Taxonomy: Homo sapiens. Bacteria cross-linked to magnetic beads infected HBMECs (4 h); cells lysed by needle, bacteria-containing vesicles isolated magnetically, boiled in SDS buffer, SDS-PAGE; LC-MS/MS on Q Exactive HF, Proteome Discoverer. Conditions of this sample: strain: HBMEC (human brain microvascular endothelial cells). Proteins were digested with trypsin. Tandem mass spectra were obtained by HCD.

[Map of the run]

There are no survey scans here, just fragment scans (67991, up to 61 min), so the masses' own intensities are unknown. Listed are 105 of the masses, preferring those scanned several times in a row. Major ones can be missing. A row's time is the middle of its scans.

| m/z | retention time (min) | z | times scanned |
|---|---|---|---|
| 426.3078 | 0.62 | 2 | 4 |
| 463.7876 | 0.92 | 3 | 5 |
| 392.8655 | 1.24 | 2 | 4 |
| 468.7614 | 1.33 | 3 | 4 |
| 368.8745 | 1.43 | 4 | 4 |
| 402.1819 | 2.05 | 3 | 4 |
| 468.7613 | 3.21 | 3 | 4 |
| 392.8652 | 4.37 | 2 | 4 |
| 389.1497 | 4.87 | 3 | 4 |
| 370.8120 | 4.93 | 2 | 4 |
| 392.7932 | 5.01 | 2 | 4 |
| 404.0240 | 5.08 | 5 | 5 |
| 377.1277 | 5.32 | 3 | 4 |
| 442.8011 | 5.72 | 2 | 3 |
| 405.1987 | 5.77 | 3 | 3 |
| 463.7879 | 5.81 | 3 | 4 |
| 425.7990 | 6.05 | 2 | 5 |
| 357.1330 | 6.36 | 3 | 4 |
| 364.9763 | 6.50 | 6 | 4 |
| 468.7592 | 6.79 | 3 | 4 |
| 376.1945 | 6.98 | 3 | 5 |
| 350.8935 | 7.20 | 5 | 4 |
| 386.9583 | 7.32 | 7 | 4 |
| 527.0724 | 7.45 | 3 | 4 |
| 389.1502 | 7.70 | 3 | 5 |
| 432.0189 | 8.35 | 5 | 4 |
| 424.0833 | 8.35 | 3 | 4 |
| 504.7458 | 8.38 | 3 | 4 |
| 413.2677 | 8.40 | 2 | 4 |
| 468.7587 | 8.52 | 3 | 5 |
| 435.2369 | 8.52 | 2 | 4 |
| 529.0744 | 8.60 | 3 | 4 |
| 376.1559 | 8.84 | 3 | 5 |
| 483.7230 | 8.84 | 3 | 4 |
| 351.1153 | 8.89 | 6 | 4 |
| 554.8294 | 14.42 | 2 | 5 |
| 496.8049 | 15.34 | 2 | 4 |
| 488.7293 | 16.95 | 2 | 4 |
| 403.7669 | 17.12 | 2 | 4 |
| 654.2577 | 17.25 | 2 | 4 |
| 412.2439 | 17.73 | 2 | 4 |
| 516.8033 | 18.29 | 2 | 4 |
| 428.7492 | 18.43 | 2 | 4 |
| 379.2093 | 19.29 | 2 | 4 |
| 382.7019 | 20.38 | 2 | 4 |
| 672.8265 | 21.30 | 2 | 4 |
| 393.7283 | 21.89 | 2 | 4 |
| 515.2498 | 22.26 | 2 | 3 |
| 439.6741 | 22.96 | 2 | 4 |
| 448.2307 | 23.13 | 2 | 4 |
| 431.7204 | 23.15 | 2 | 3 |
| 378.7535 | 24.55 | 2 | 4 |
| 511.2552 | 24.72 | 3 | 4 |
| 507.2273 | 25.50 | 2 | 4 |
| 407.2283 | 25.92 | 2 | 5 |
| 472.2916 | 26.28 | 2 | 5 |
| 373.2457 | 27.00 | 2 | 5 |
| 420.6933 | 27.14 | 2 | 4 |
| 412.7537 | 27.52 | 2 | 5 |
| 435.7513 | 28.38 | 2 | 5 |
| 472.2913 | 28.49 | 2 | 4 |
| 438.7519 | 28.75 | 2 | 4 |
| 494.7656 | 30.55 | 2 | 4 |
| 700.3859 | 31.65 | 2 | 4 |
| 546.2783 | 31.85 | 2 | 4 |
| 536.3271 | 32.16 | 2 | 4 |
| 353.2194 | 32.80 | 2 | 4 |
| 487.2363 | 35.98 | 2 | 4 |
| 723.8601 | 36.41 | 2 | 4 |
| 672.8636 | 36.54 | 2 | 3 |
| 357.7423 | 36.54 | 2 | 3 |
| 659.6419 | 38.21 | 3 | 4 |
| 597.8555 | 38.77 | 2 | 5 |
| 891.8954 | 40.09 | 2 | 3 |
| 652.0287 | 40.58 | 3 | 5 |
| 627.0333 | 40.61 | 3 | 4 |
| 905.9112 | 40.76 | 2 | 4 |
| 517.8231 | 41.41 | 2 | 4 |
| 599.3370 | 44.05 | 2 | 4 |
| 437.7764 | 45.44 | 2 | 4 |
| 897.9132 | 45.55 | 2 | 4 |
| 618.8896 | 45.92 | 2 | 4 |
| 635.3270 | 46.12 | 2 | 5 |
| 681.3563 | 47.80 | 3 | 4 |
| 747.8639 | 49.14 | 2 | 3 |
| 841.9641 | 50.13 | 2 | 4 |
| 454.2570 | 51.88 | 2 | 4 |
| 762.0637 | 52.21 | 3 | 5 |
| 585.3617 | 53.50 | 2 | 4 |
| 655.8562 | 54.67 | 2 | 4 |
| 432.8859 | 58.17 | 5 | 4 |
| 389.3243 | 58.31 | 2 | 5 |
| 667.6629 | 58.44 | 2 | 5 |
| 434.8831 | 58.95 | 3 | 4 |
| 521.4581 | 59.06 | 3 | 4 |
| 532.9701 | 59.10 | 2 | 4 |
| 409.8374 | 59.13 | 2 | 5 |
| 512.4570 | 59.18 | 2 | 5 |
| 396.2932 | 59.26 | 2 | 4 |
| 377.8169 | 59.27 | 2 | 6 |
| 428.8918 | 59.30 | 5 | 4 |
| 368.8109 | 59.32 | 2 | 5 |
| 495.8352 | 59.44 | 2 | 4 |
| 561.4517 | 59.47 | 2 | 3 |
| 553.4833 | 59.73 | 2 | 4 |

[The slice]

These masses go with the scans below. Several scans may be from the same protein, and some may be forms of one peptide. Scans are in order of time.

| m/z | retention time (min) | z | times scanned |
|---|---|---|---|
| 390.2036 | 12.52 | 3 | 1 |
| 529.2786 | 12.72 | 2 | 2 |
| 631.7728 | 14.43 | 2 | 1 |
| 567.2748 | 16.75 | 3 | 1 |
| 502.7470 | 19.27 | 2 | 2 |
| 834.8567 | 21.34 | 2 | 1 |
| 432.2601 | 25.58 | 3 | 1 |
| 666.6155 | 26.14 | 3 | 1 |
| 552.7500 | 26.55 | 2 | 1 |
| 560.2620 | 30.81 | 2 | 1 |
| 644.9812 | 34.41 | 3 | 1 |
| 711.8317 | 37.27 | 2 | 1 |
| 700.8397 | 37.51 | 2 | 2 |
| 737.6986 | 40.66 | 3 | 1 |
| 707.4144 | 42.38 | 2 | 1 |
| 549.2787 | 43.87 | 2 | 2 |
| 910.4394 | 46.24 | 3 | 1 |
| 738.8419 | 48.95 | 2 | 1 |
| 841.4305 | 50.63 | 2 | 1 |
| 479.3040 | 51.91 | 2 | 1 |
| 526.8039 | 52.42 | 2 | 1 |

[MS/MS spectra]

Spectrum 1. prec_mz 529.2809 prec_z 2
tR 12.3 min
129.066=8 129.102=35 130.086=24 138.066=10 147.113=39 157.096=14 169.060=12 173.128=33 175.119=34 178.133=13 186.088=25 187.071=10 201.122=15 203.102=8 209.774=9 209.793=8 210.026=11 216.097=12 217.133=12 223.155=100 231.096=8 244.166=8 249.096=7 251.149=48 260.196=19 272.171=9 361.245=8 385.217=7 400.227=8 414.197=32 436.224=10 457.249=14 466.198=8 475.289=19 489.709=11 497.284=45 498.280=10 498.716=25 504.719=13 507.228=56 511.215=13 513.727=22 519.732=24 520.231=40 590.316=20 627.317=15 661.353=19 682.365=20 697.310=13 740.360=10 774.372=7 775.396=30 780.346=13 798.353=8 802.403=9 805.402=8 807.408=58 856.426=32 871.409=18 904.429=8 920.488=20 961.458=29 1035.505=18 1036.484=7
Assignments:
y1-H2O 129.10
y1-NH3 130.09
y1 147.11
a2 223.16
b2 251.15
y2 260.20
y3 361.25
b6 697.31
b7-H2O 780.35
b7 798.35
y7 807.41
y8 920.49
Top hit: HISETETLK [99%]
From: A-kinase anchor protein 9 (AKAP9, Q99996)

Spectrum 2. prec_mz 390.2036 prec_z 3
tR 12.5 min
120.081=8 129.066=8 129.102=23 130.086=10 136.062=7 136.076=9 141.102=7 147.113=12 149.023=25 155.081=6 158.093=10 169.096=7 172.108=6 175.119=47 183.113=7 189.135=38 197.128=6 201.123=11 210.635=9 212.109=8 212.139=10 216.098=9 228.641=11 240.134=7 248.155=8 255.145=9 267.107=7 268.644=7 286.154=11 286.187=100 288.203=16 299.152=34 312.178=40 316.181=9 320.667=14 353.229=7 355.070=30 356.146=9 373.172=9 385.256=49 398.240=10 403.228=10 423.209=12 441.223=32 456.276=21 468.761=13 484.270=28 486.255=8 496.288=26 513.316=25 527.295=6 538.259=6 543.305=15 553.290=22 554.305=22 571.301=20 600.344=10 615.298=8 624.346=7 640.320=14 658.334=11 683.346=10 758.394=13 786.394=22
Assignments:
y1-NH3 158.09
y1 175.12
y3-H2O 2+ 212.11
b2-H2O 240.13
y2 312.18
b3-NH3 356.15
b3 373.17
y3-H2O 423.21
y3 441.22
b4 486.26
y4 554.31
b5 615.30
y5 683.35
Top hit: KEDLEIEHR [99%]
From: A-kinase anchor protein 9 (AKAP9, Q99996)

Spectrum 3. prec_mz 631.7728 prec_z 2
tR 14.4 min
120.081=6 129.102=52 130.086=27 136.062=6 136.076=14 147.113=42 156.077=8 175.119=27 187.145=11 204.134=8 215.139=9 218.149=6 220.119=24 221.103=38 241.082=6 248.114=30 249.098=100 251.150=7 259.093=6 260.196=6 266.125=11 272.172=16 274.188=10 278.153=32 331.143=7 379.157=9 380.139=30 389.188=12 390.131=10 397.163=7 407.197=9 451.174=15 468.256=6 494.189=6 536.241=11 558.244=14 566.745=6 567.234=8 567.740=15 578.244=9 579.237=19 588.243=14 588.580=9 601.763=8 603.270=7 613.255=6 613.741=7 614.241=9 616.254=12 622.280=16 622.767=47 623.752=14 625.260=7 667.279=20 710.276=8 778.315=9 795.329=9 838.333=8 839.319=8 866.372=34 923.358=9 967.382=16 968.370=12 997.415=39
Assignments:
y1-H2O 129.10
y1-NH3 130.09
y1 147.11
internal EE-H2O 241.08
b2-H2O 248.11
b2-NH3 249.10
internal EE 259.09
b2 266.13
y2 278.15
internal MAQ 331.14
b3-H2O 379.16
b3-NH3 380.14
y3-H2O 389.19
internal MEE 390.13
b3 397.16
y3 407.20
b4-NH3 451.17
y4 536.24
y9 2+ 567.74
b5-H2O 578.24
b5-NH3 579.24
parent-H2O 2+ 622.77
y5 667.28
b6-NH3 710.28
y6-NH3 778.32
b7-H2O 838.33
b7-NH3 839.32
y7 866.37
b8-H2O 967.38
y8 997.42
Top hit: QHMAQMEEMK [99%]
From: A-kinase anchor protein 9 (AKAP9, Q99996)

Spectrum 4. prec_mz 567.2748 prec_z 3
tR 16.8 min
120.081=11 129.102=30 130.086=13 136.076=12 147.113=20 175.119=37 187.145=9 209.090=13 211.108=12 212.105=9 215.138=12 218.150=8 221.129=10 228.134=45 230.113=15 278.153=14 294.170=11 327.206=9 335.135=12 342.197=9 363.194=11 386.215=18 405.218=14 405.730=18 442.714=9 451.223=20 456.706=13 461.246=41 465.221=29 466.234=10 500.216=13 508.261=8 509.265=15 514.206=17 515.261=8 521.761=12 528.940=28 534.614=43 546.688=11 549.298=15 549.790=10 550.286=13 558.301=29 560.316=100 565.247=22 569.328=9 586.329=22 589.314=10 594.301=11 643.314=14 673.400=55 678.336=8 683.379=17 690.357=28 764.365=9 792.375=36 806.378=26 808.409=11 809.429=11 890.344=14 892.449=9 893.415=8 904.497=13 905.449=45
Assignments:
y1 175.12
b2 294.17
b3-H3PO4 363.19
y7 2+ 405.73
y4 461.25
b8-H3PO4 2+ 465.22
b8 2+ 514.21
b9-H3PO4 2+ 521.76
parent-H3PO4 3+ 534.61
y5 560.32
b5-H3PO4 565.25
y6 673.40
b6-H3PO4 678.34
b7-H3PO4 792.38
b7 890.34
Top hit: RHS[Phospho]SDINHLVTQGR [55%] or RHSS[Phospho]DINHLVTQGR [40%]
Same sequence; the site is what is uncertain.
From: Formin-binding protein 1-like (FNBP1L, Q5T0N5)

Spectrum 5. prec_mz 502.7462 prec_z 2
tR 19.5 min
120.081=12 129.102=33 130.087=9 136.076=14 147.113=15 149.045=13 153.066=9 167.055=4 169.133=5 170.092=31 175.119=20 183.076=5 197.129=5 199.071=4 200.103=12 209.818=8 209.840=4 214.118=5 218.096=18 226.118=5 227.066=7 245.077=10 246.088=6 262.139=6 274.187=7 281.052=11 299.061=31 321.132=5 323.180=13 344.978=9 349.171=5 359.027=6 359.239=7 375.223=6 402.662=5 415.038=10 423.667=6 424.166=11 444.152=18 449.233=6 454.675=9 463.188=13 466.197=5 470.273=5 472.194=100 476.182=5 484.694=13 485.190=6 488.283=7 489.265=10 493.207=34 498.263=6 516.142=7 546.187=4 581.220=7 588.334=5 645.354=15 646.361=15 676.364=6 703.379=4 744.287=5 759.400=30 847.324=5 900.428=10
Assignments:
y1-H2O 129.10
y1-NH3 130.09
y1 147.11
a2 218.10
b2 246.09
y2 262.14
y3 375.22
y4 489.27
y5 588.33
y7 759.40
Top hit: NMGNVNLDK [90%]
From: Rho GTPase-activating protein 29 (ARHGAP29, Q52LW3)

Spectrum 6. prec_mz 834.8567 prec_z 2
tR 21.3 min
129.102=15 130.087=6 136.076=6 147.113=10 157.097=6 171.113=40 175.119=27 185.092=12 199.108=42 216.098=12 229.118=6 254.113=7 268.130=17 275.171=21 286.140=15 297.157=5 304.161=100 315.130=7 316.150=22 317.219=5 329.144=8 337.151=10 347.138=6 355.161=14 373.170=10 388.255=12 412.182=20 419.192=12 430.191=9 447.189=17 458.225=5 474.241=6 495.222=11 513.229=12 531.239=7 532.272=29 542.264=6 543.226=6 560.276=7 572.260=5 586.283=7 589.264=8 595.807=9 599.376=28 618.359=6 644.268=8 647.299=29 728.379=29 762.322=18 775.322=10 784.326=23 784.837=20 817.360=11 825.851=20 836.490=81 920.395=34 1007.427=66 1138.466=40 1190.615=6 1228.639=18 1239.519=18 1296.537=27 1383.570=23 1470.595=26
Assignments:
internal PS-CO 157.10
a2 171.11
y1 175.12
internal PS 185.09
b2 199.11
internal DL 229.12
b3-H2O 268.13
b3 286.14
y2 304.16
internal PSSG 329.14
b4-H2O 355.16
b4 373.17
b5-H2O 412.18
y3 419.19
b5 430.19
b6-H2O 513.23
b6 531.24
y4 532.27
b7-H2O 644.27
y5 647.30
y6 762.32
y15-H2O 2+ 775.32
y15 2+ 784.33
parent-H2O 2+ 825.85
y8 920.40
y9 1007.43
y10 1138.47
y11 1239.52
y12 1296.54
y13 1383.57
y14 1470.60
Top hit: TPSSGTMSSADDLDER [99%]
From: Rho GTPase-activating protein 29 (ARHGAP29, Q52LW3)

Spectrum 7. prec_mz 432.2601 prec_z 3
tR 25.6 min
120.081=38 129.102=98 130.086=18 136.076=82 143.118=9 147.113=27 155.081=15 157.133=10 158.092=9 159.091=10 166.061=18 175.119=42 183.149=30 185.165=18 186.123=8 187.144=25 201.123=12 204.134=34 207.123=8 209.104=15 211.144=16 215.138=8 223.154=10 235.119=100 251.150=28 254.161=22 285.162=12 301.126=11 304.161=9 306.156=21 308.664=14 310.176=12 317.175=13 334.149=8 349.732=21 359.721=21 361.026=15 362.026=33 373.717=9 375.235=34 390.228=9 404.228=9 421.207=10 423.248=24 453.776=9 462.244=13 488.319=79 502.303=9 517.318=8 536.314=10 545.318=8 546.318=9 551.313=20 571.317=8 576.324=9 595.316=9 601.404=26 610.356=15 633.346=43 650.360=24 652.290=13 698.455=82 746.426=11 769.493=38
Assignments:
immonium Y 136.08
y1-NH3 158.09
y1 175.12
internal PHA 306.16
y6 2+ 349.73
y3 375.24
b7 2+ 404.23
y8 2+ 453.78
y4 488.32
y9 2+ 502.30
y5 601.40
y6 698.46
y7 769.49
Top hit: YKPHAPIISIR [99%]
From: Rho GTPase-activating protein 29 (ARHGAP29, Q52LW3)

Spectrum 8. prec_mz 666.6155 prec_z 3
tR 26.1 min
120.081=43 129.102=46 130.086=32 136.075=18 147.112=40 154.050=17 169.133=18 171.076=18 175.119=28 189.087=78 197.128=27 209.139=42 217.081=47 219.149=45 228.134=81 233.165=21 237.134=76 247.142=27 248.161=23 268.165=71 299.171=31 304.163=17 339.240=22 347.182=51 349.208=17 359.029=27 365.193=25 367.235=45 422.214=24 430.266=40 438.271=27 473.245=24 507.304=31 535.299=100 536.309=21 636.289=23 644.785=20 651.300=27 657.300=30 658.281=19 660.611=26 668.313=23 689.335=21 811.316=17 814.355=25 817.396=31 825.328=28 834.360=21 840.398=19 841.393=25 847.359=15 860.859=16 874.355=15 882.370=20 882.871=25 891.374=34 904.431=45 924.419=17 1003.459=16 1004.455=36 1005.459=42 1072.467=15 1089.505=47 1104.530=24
Assignments:
immonium F 120.08
y1-H2O 129.10
y1-NH3 130.09
y1 147.11
a2 189.09
b2 217.08
y2 248.16
y3 349.21
y13-NH3 2+ 657.30
parent-H2O 3+ 660.61
y16 2+ 834.36
y17-H2O 2+ 882.37
y17-NH3 2+ 882.87
y17 2+ 891.37
Top hit: SENGLEFTSSGSANTETTK with a calcium ion in place of two protons (+37.947 Da) (unlocalised) [40%]
From: Non-selective voltage-gated ion channel VDAC1 (VDAC1, P21796), if the peptide is right

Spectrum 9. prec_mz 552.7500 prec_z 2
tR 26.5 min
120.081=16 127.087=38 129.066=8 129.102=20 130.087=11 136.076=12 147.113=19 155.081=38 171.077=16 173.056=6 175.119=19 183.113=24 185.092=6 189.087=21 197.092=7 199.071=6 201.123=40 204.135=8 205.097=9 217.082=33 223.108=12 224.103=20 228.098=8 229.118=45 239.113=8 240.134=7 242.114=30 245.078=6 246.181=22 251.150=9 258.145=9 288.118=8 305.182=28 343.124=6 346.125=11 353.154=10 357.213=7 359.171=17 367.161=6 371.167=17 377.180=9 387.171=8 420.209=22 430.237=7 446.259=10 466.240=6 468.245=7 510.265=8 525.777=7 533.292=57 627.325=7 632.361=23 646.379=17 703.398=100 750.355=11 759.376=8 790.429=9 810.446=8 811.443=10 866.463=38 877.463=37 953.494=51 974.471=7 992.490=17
Assignments: no ion series assigned
Top hit: unidentified

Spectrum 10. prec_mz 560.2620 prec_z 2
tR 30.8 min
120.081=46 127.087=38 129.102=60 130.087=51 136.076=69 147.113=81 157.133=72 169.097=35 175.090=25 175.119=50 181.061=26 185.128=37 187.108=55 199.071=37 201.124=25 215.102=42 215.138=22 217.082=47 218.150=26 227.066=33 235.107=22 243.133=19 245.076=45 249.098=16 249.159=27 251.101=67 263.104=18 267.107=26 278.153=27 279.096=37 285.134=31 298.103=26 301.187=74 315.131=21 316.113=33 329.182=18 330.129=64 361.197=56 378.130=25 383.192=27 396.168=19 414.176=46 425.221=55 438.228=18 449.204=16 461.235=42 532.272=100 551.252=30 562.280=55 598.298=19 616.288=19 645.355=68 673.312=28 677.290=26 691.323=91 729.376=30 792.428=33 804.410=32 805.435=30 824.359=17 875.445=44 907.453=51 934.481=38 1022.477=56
Assignments:
immonium F 120.08
y1-H2O 129.10
y1-NH3 130.09
y1 147.11
a2 217.08
b2-H2O 227.07
b2 245.08
y2 278.15
b3-H2O 298.10
b3 316.11
internal EHF-H2O 396.17
internal EHF 414.18
y3 425.22
y7 2+ 438.23
parent-H2O 2+ 551.25
y4 562.28
y5-H2O 673.31
b6-H2O 677.29
y5 691.32
y6 804.41
b7-H2O 824.36
y7 875.45
Top hit: EDAIEHFMK [99%]
From: Poly [ADP-ribose] polymerase 1 (PARP1, P09874)

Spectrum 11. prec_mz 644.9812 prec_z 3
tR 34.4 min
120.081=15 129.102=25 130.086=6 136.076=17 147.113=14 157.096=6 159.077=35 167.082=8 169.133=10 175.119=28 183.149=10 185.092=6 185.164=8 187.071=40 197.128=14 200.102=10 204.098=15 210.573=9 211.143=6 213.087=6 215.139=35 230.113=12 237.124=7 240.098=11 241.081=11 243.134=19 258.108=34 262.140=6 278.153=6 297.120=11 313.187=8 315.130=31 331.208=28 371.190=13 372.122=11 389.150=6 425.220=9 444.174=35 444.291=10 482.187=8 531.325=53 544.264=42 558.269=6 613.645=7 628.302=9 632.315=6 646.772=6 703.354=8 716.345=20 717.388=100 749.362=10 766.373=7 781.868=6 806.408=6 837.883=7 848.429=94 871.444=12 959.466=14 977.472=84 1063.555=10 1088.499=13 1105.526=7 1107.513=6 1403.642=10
Compared with scan 10, the neutral mass is about 813.41 Da heavier. Recurring here: that scan's y1, y2 and y3.
Assignments:
immonium F 120.08
y1-H2O 129.10
y1-NH3 130.09
y1 147.11
a2 215.14
b2 243.13
y2 278.15
b3 371.19
y3 425.22
y12 2+ 716.35
y13 2+ 781.87
Top hit: LEQMPSKEDAIEHFMK [90%]
From: Poly [ADP-ribose] polymerase 1 (PARP1, P09874)

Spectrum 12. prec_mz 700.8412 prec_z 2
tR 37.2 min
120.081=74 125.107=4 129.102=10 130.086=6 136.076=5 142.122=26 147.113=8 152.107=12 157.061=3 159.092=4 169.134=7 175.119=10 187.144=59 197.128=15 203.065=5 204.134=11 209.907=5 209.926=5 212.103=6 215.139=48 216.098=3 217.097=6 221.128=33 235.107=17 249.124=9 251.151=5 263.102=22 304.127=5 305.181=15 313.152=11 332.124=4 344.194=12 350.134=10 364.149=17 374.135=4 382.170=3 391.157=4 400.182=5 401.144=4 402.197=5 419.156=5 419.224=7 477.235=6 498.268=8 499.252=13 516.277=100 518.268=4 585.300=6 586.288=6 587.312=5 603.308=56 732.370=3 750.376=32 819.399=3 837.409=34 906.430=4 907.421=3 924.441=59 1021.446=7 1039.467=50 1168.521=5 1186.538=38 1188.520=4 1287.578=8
Assignments:
immonium F 120.08
y1-H2O 129.10
y1-NH3 130.09
y1 147.11
a2 187.14
b2-H2O 197.13
internal DS 203.07
y2 204.13
internal PN 212.10
b2 215.14
internal NT 216.10
internal SF-H2O 217.10
internal TF-CO 221.13
internal SF 235.11
internal TF 249.12
internal FD 263.10
y3 305.18
internal PNT 313.15
internal FDS-H2O 332.12
b3-H2O 344.19
internal FDS 350.13
internal TFD 364.15
internal SPNT 400.18
y4-NH3 402.20
y4 419.22
b4 477.24
y5-H2O 498.27
y5-NH3 499.25
y5 516.28
y6-H2O 585.30
y6 603.31
y7-H2O 732.37
y7 750.38
y8-H2O 819.40
y8 837.41
y9-H2O 906.43
y9-NH3 907.42
y9 924.44
y10 1039.47
y11-H2O 1168.52
y11 1186.54
y12 1287.58
Top hit: LTFDSSFSPNTGK [99%]
From: Non-selective voltage-gated ion channel VDAC1 (VDAC1, P21796)

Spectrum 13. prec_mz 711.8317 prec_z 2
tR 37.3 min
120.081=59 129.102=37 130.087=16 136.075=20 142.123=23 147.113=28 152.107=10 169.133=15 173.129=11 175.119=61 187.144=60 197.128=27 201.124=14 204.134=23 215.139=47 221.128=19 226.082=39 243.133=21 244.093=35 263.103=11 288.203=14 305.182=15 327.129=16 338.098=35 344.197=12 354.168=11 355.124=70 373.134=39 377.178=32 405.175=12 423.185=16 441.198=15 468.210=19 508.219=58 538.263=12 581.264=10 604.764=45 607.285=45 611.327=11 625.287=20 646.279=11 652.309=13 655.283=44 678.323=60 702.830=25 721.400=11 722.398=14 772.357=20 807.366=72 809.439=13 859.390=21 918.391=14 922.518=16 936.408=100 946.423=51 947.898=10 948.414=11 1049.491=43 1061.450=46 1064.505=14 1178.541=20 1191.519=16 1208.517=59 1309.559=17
Assignments: no ion series assigned
Top hit: unknown

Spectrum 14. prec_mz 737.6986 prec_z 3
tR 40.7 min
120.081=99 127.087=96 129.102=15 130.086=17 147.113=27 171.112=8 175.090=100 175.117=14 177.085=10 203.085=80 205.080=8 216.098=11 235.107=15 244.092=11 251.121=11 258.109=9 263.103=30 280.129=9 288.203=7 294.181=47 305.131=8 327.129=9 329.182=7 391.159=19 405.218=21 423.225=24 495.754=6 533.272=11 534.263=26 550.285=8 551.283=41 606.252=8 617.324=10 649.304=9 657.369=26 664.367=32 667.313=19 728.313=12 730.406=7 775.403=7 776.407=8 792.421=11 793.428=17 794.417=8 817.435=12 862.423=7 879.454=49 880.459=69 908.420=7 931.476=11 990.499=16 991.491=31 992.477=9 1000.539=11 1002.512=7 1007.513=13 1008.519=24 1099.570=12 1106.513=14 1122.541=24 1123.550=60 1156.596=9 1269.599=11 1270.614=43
Assignments:
immonium F 120.08
y1 175.12
y10 2+ 550.29
y5 617.32
b6-H2O 649.30
b6 667.31
y6 730.41
y7 817.44
b9 908.42
y8 931.48
y9 1002.51
y10 1099.57
y11 1156.60
Top hit: HLNSSQPSGFGPANSLEDVVR [99%]
From: Rho GTPase-activating protein 29 (ARHGAP29, Q52LW3)

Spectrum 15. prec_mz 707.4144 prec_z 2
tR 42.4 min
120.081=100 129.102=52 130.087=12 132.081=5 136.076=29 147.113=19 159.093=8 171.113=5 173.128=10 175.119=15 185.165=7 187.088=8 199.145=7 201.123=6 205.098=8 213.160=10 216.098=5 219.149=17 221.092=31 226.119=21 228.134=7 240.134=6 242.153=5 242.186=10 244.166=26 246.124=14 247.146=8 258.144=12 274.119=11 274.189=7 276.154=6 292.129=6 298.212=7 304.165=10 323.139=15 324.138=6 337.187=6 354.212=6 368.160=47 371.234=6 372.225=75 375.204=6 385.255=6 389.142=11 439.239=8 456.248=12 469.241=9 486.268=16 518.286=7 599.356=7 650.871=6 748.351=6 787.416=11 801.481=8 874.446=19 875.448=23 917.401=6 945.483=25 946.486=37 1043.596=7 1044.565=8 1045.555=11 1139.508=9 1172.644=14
Assignments:
y1-H2O 129.10
y1-NH3 130.09
y1 147.11
b2 242.19
y2-H2O 258.14
y2 276.15
b3 371.23
y4 518.29
y11 2+ 650.87
y7 801.48
y9 1043.60
y10 1172.64
Top hit: LKEELGLILEEK [90%]
From: A-kinase anchor protein 9 (AKAP9, Q99996)

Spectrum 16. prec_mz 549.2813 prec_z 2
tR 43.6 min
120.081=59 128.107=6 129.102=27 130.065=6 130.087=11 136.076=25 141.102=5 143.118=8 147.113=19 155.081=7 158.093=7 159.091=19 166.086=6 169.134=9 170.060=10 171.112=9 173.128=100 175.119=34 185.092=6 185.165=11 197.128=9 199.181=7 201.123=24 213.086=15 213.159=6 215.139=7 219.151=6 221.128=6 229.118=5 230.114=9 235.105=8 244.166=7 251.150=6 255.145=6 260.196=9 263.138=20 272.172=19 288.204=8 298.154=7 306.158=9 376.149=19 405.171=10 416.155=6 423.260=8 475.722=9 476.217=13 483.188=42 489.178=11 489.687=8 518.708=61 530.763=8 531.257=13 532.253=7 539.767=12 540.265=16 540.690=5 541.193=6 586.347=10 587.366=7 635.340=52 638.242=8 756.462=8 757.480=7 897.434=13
Assignments:
immonium F 120.08
y1-H2O 129.10
y1-NH3 130.09
immonium Y 136.08
y1 147.11
a2 173.13
b2 201.12
y2 260.20
internal PDY 376.15
y3 423.26
y5 635.34
y7 897.43
Top hit: SIFDPDYIK [99%]
From: Rho GTPase-activating protein 29 (ARHGAP29, Q52LW3)

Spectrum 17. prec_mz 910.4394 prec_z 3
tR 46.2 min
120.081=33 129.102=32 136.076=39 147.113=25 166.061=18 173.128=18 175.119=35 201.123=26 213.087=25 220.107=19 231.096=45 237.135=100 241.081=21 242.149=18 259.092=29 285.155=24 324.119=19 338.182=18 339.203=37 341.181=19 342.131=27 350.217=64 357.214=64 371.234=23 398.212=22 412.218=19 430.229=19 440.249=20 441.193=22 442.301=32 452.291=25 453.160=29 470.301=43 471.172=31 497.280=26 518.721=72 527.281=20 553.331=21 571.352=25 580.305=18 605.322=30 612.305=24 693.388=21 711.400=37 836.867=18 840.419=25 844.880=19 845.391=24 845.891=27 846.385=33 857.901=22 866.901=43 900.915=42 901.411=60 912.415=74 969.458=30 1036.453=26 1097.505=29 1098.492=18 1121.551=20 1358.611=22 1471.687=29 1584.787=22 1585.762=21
Assignments:
immonium F 120.08
y1-H2O 129.10
y1 147.11
a2 231.10
b2-H2O 241.08
b2 259.09
b3-H2O 342.13
y3 398.21
b4-H2O 471.17
y4 497.28
y5 612.31
y7 840.42
y8 969.46
Top hit: EETEFLSIHSQMTNLEDIDVNHK [90%]
From: A-kinase anchor protein 9 (AKAP9, Q99996)

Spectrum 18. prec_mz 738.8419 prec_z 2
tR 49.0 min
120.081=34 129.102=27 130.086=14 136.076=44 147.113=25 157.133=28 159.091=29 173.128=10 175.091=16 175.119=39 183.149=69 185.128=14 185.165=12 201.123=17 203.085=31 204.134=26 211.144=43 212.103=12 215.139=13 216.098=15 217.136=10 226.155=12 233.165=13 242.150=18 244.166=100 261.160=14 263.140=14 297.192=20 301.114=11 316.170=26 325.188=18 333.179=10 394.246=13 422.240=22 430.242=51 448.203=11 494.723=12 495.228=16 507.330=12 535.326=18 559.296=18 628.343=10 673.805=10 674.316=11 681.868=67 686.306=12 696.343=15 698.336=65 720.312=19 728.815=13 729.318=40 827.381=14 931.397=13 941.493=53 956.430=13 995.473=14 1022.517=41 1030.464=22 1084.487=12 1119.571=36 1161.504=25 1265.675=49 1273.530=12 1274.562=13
Assignments:
immonium F 120.08
y1-H2O 129.10
y1-NH3 130.09
y1 147.11
a2 175.09
b2 203.09
y2 204.13
b3 316.17
y8 931.40
y9 1030.46
y10 1161.50
b11 1273.53
Top hit: MAIMVQSPMFDGK with a sodium ion in place of a proton (+21.982 Da) (unlocalised) [90%]
From: Poly [ADP-ribose] polymerase 1 (PARP1, P09874)

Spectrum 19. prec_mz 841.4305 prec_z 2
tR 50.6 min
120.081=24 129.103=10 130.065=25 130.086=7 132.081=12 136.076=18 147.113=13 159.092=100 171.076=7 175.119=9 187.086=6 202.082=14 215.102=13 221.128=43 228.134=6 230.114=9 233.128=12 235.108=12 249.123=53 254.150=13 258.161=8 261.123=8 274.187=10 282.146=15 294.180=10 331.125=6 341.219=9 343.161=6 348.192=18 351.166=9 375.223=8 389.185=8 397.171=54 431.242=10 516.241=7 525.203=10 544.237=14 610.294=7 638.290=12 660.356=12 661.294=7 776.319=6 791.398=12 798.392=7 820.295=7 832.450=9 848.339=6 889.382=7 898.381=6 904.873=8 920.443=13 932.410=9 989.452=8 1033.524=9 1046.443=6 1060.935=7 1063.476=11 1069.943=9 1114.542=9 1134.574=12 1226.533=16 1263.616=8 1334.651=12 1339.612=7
Assignments:
immonium F 120.08
y1-H2O 129.10
y1-NH3 130.09
y1 147.11
a2 221.13
b2 249.12
b3 348.19
y3 375.22
y6 660.36
y7 791.40
y8 920.44
y9 1033.52
y10 1134.57
y11 1263.62
y12 1334.65
Top hit: TFVAETLEMGEVVEK [90%]
From: A-kinase anchor protein 9 (AKAP9, Q99996)

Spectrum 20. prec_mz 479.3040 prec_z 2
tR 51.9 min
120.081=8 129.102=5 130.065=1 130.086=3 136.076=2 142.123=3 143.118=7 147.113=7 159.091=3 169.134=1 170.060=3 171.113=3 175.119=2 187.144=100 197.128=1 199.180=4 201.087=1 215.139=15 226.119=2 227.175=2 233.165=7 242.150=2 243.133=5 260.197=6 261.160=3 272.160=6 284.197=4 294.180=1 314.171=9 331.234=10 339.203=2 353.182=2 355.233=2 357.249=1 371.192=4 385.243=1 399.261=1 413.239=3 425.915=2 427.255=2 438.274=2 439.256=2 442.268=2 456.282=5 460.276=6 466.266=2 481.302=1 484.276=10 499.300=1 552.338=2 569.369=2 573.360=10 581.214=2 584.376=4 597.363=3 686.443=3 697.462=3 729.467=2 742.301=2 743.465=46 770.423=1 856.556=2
Assignments:
y1-H2O 129.10
y1-NH3 130.09
internal LG-CO 143.12
y1 147.11
internal LG 171.11
a2 187.14
b2-H2O 197.13
internal IL-CO 199.18
internal EA 201.09
b2 215.14
internal IL 227.18
internal LE 243.13
y2 260.20
b3 272.16
internal LGI 284.20
internal LEA 314.17
y3 331.23
a4 357.25
b4 385.24
internal GILE 413.24
internal ILEA 427.26
y4-H2O 442.27
y4 460.28
y5 573.36
y6 686.44
y7 743.47
y8 856.56
Top hit: TLGILEALK [99%]
From: Peptidyl-prolyl cis-trans isomerase FKBP14 (FKBP14, Q9NWM8)

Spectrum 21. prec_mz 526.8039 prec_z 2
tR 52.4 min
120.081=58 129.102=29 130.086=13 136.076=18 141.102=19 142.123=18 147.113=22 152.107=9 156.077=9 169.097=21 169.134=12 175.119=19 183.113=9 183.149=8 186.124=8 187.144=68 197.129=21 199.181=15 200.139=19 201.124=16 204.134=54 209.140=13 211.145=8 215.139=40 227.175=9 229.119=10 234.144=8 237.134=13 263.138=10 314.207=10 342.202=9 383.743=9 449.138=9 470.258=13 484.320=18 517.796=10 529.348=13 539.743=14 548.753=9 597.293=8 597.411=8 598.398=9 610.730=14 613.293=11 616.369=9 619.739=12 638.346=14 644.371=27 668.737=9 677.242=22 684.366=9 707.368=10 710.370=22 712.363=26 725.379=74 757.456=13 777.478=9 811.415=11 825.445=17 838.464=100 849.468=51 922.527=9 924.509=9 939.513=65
Assignments:
y1-H2O 129.10
y1-NH3 130.09
y1 147.11
internal LS-H2O 183.11
y2-H2O 186.12
a2 187.14
b2-H2O 197.13
internal LL-CO 199.18
internal LS 201.12
y2 204.13
b2 215.14
internal LL 227.18
y9 2+ 470.26
parent-H2O 2+ 517.80
y6 638.35
y7-H2O 707.37
y7 725.38
y8 838.46
b8 849.47
y9 939.51
Top hit: LTLSALLDGK, carrying a sodium ion in place of a proton (+21.982 Da) at an undetermined site [70%] or LTLSALIDGK and a sodium ion in place of a proton (+21.982 Da), position not fixed by the fragments [20%]
The sequence fits with Ile and with Leu.
From: Non-selective voltage-gated ion channel VDAC1 (VDAC1, P21796) (or a close relative)

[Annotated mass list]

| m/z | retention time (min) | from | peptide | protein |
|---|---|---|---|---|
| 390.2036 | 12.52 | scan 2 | KEDLEIEHR | AKAP9 |
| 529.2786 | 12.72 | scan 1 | HISETETLK | AKAP9 |
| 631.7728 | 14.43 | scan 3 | QHMAQMEEMK | AKAP9 |
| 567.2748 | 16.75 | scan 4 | RHS[Phospho]SDINHLVTQGR (site uncertain) | FNBP1L |
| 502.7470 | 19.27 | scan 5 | NMGNVNLDK | ARHGAP29 |
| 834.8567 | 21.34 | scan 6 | TPSSGTMSSADDLDER | ARHGAP29 |
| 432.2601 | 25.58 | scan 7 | YKPHAPIISIR | ARHGAP29 |
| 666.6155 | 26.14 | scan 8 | SENGLEFTSSGSANTETTK and a calcium ion in place of two protons (+37.947 Da), position not fixed by the fragments (only a guess) | VDAC1, if the peptide is right |
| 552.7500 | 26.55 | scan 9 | not assigned | - |
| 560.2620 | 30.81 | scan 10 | EDAIEHFMK | PARP1 |
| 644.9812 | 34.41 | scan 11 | LEQMPSKEDAIEHFMK | PARP1 |
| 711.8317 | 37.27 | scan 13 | not assigned | - |
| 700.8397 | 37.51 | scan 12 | LTFDSSFSPNTGK | VDAC1 |
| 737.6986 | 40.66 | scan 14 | HLNSSQPSGFGPANSLEDVVR | ARHGAP29 |
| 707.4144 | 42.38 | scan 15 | LKEELGLILEEK | AKAP9 |
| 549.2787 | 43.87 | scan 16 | SIFDPDYIK | ARHGAP29 |
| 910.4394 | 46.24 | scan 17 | EETEFLSIHSQMTNLEDIDVNHK | AKAP9 |
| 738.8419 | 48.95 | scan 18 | MAIMVQSPMFDGK with a sodium ion in place of a proton (+21.982 Da) (unlocalised) | PARP1 |
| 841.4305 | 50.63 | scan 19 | TFVAETLEMGEVVEK | AKAP9 |
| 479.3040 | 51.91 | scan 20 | TLGILEALK | FKBP14 |
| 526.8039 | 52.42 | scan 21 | LTLSALLDGK plus a sodium ion in place of a proton (+21.982 Da), site not determined (I or L uncertain) | VDAC1 (or a close relative) |

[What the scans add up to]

- Scans 1, 2, 3, 15, 17 and 19: 6 peptides of A-kinase anchor protein 9 (AKAP9, Q99996). These scans cover residues 455-464, 512-523, 641-649, 922-936, 1300-1322 and 2846-2854 of its 3907 residues.
- Scans 5, 6, 7, 14 and 16: 5 peptides of Rho GTPase-activating protein 29 (ARHGAP29, Q52LW3). These scans cover residues 38-46, 485-505, 570-585, 1038-1046 and 1167-1177 of its 1261 residues.
- Scans 10, 11 and 18: 3 peptides of Poly [ADP-ribose] polymerase 1 (PARP1, P09874). These scans cover residues 35-47 and 601-616 of its 1014 residues.
- Scans 12 and 21: 2 peptides of Non-selective voltage-gated ion channel VDAC1 (VDAC1, P21796). These scans cover residues 97-109 and 257-266 of its 283 residues. 1 of the peptides could also come from a close relative. Scan 8 may belong here too.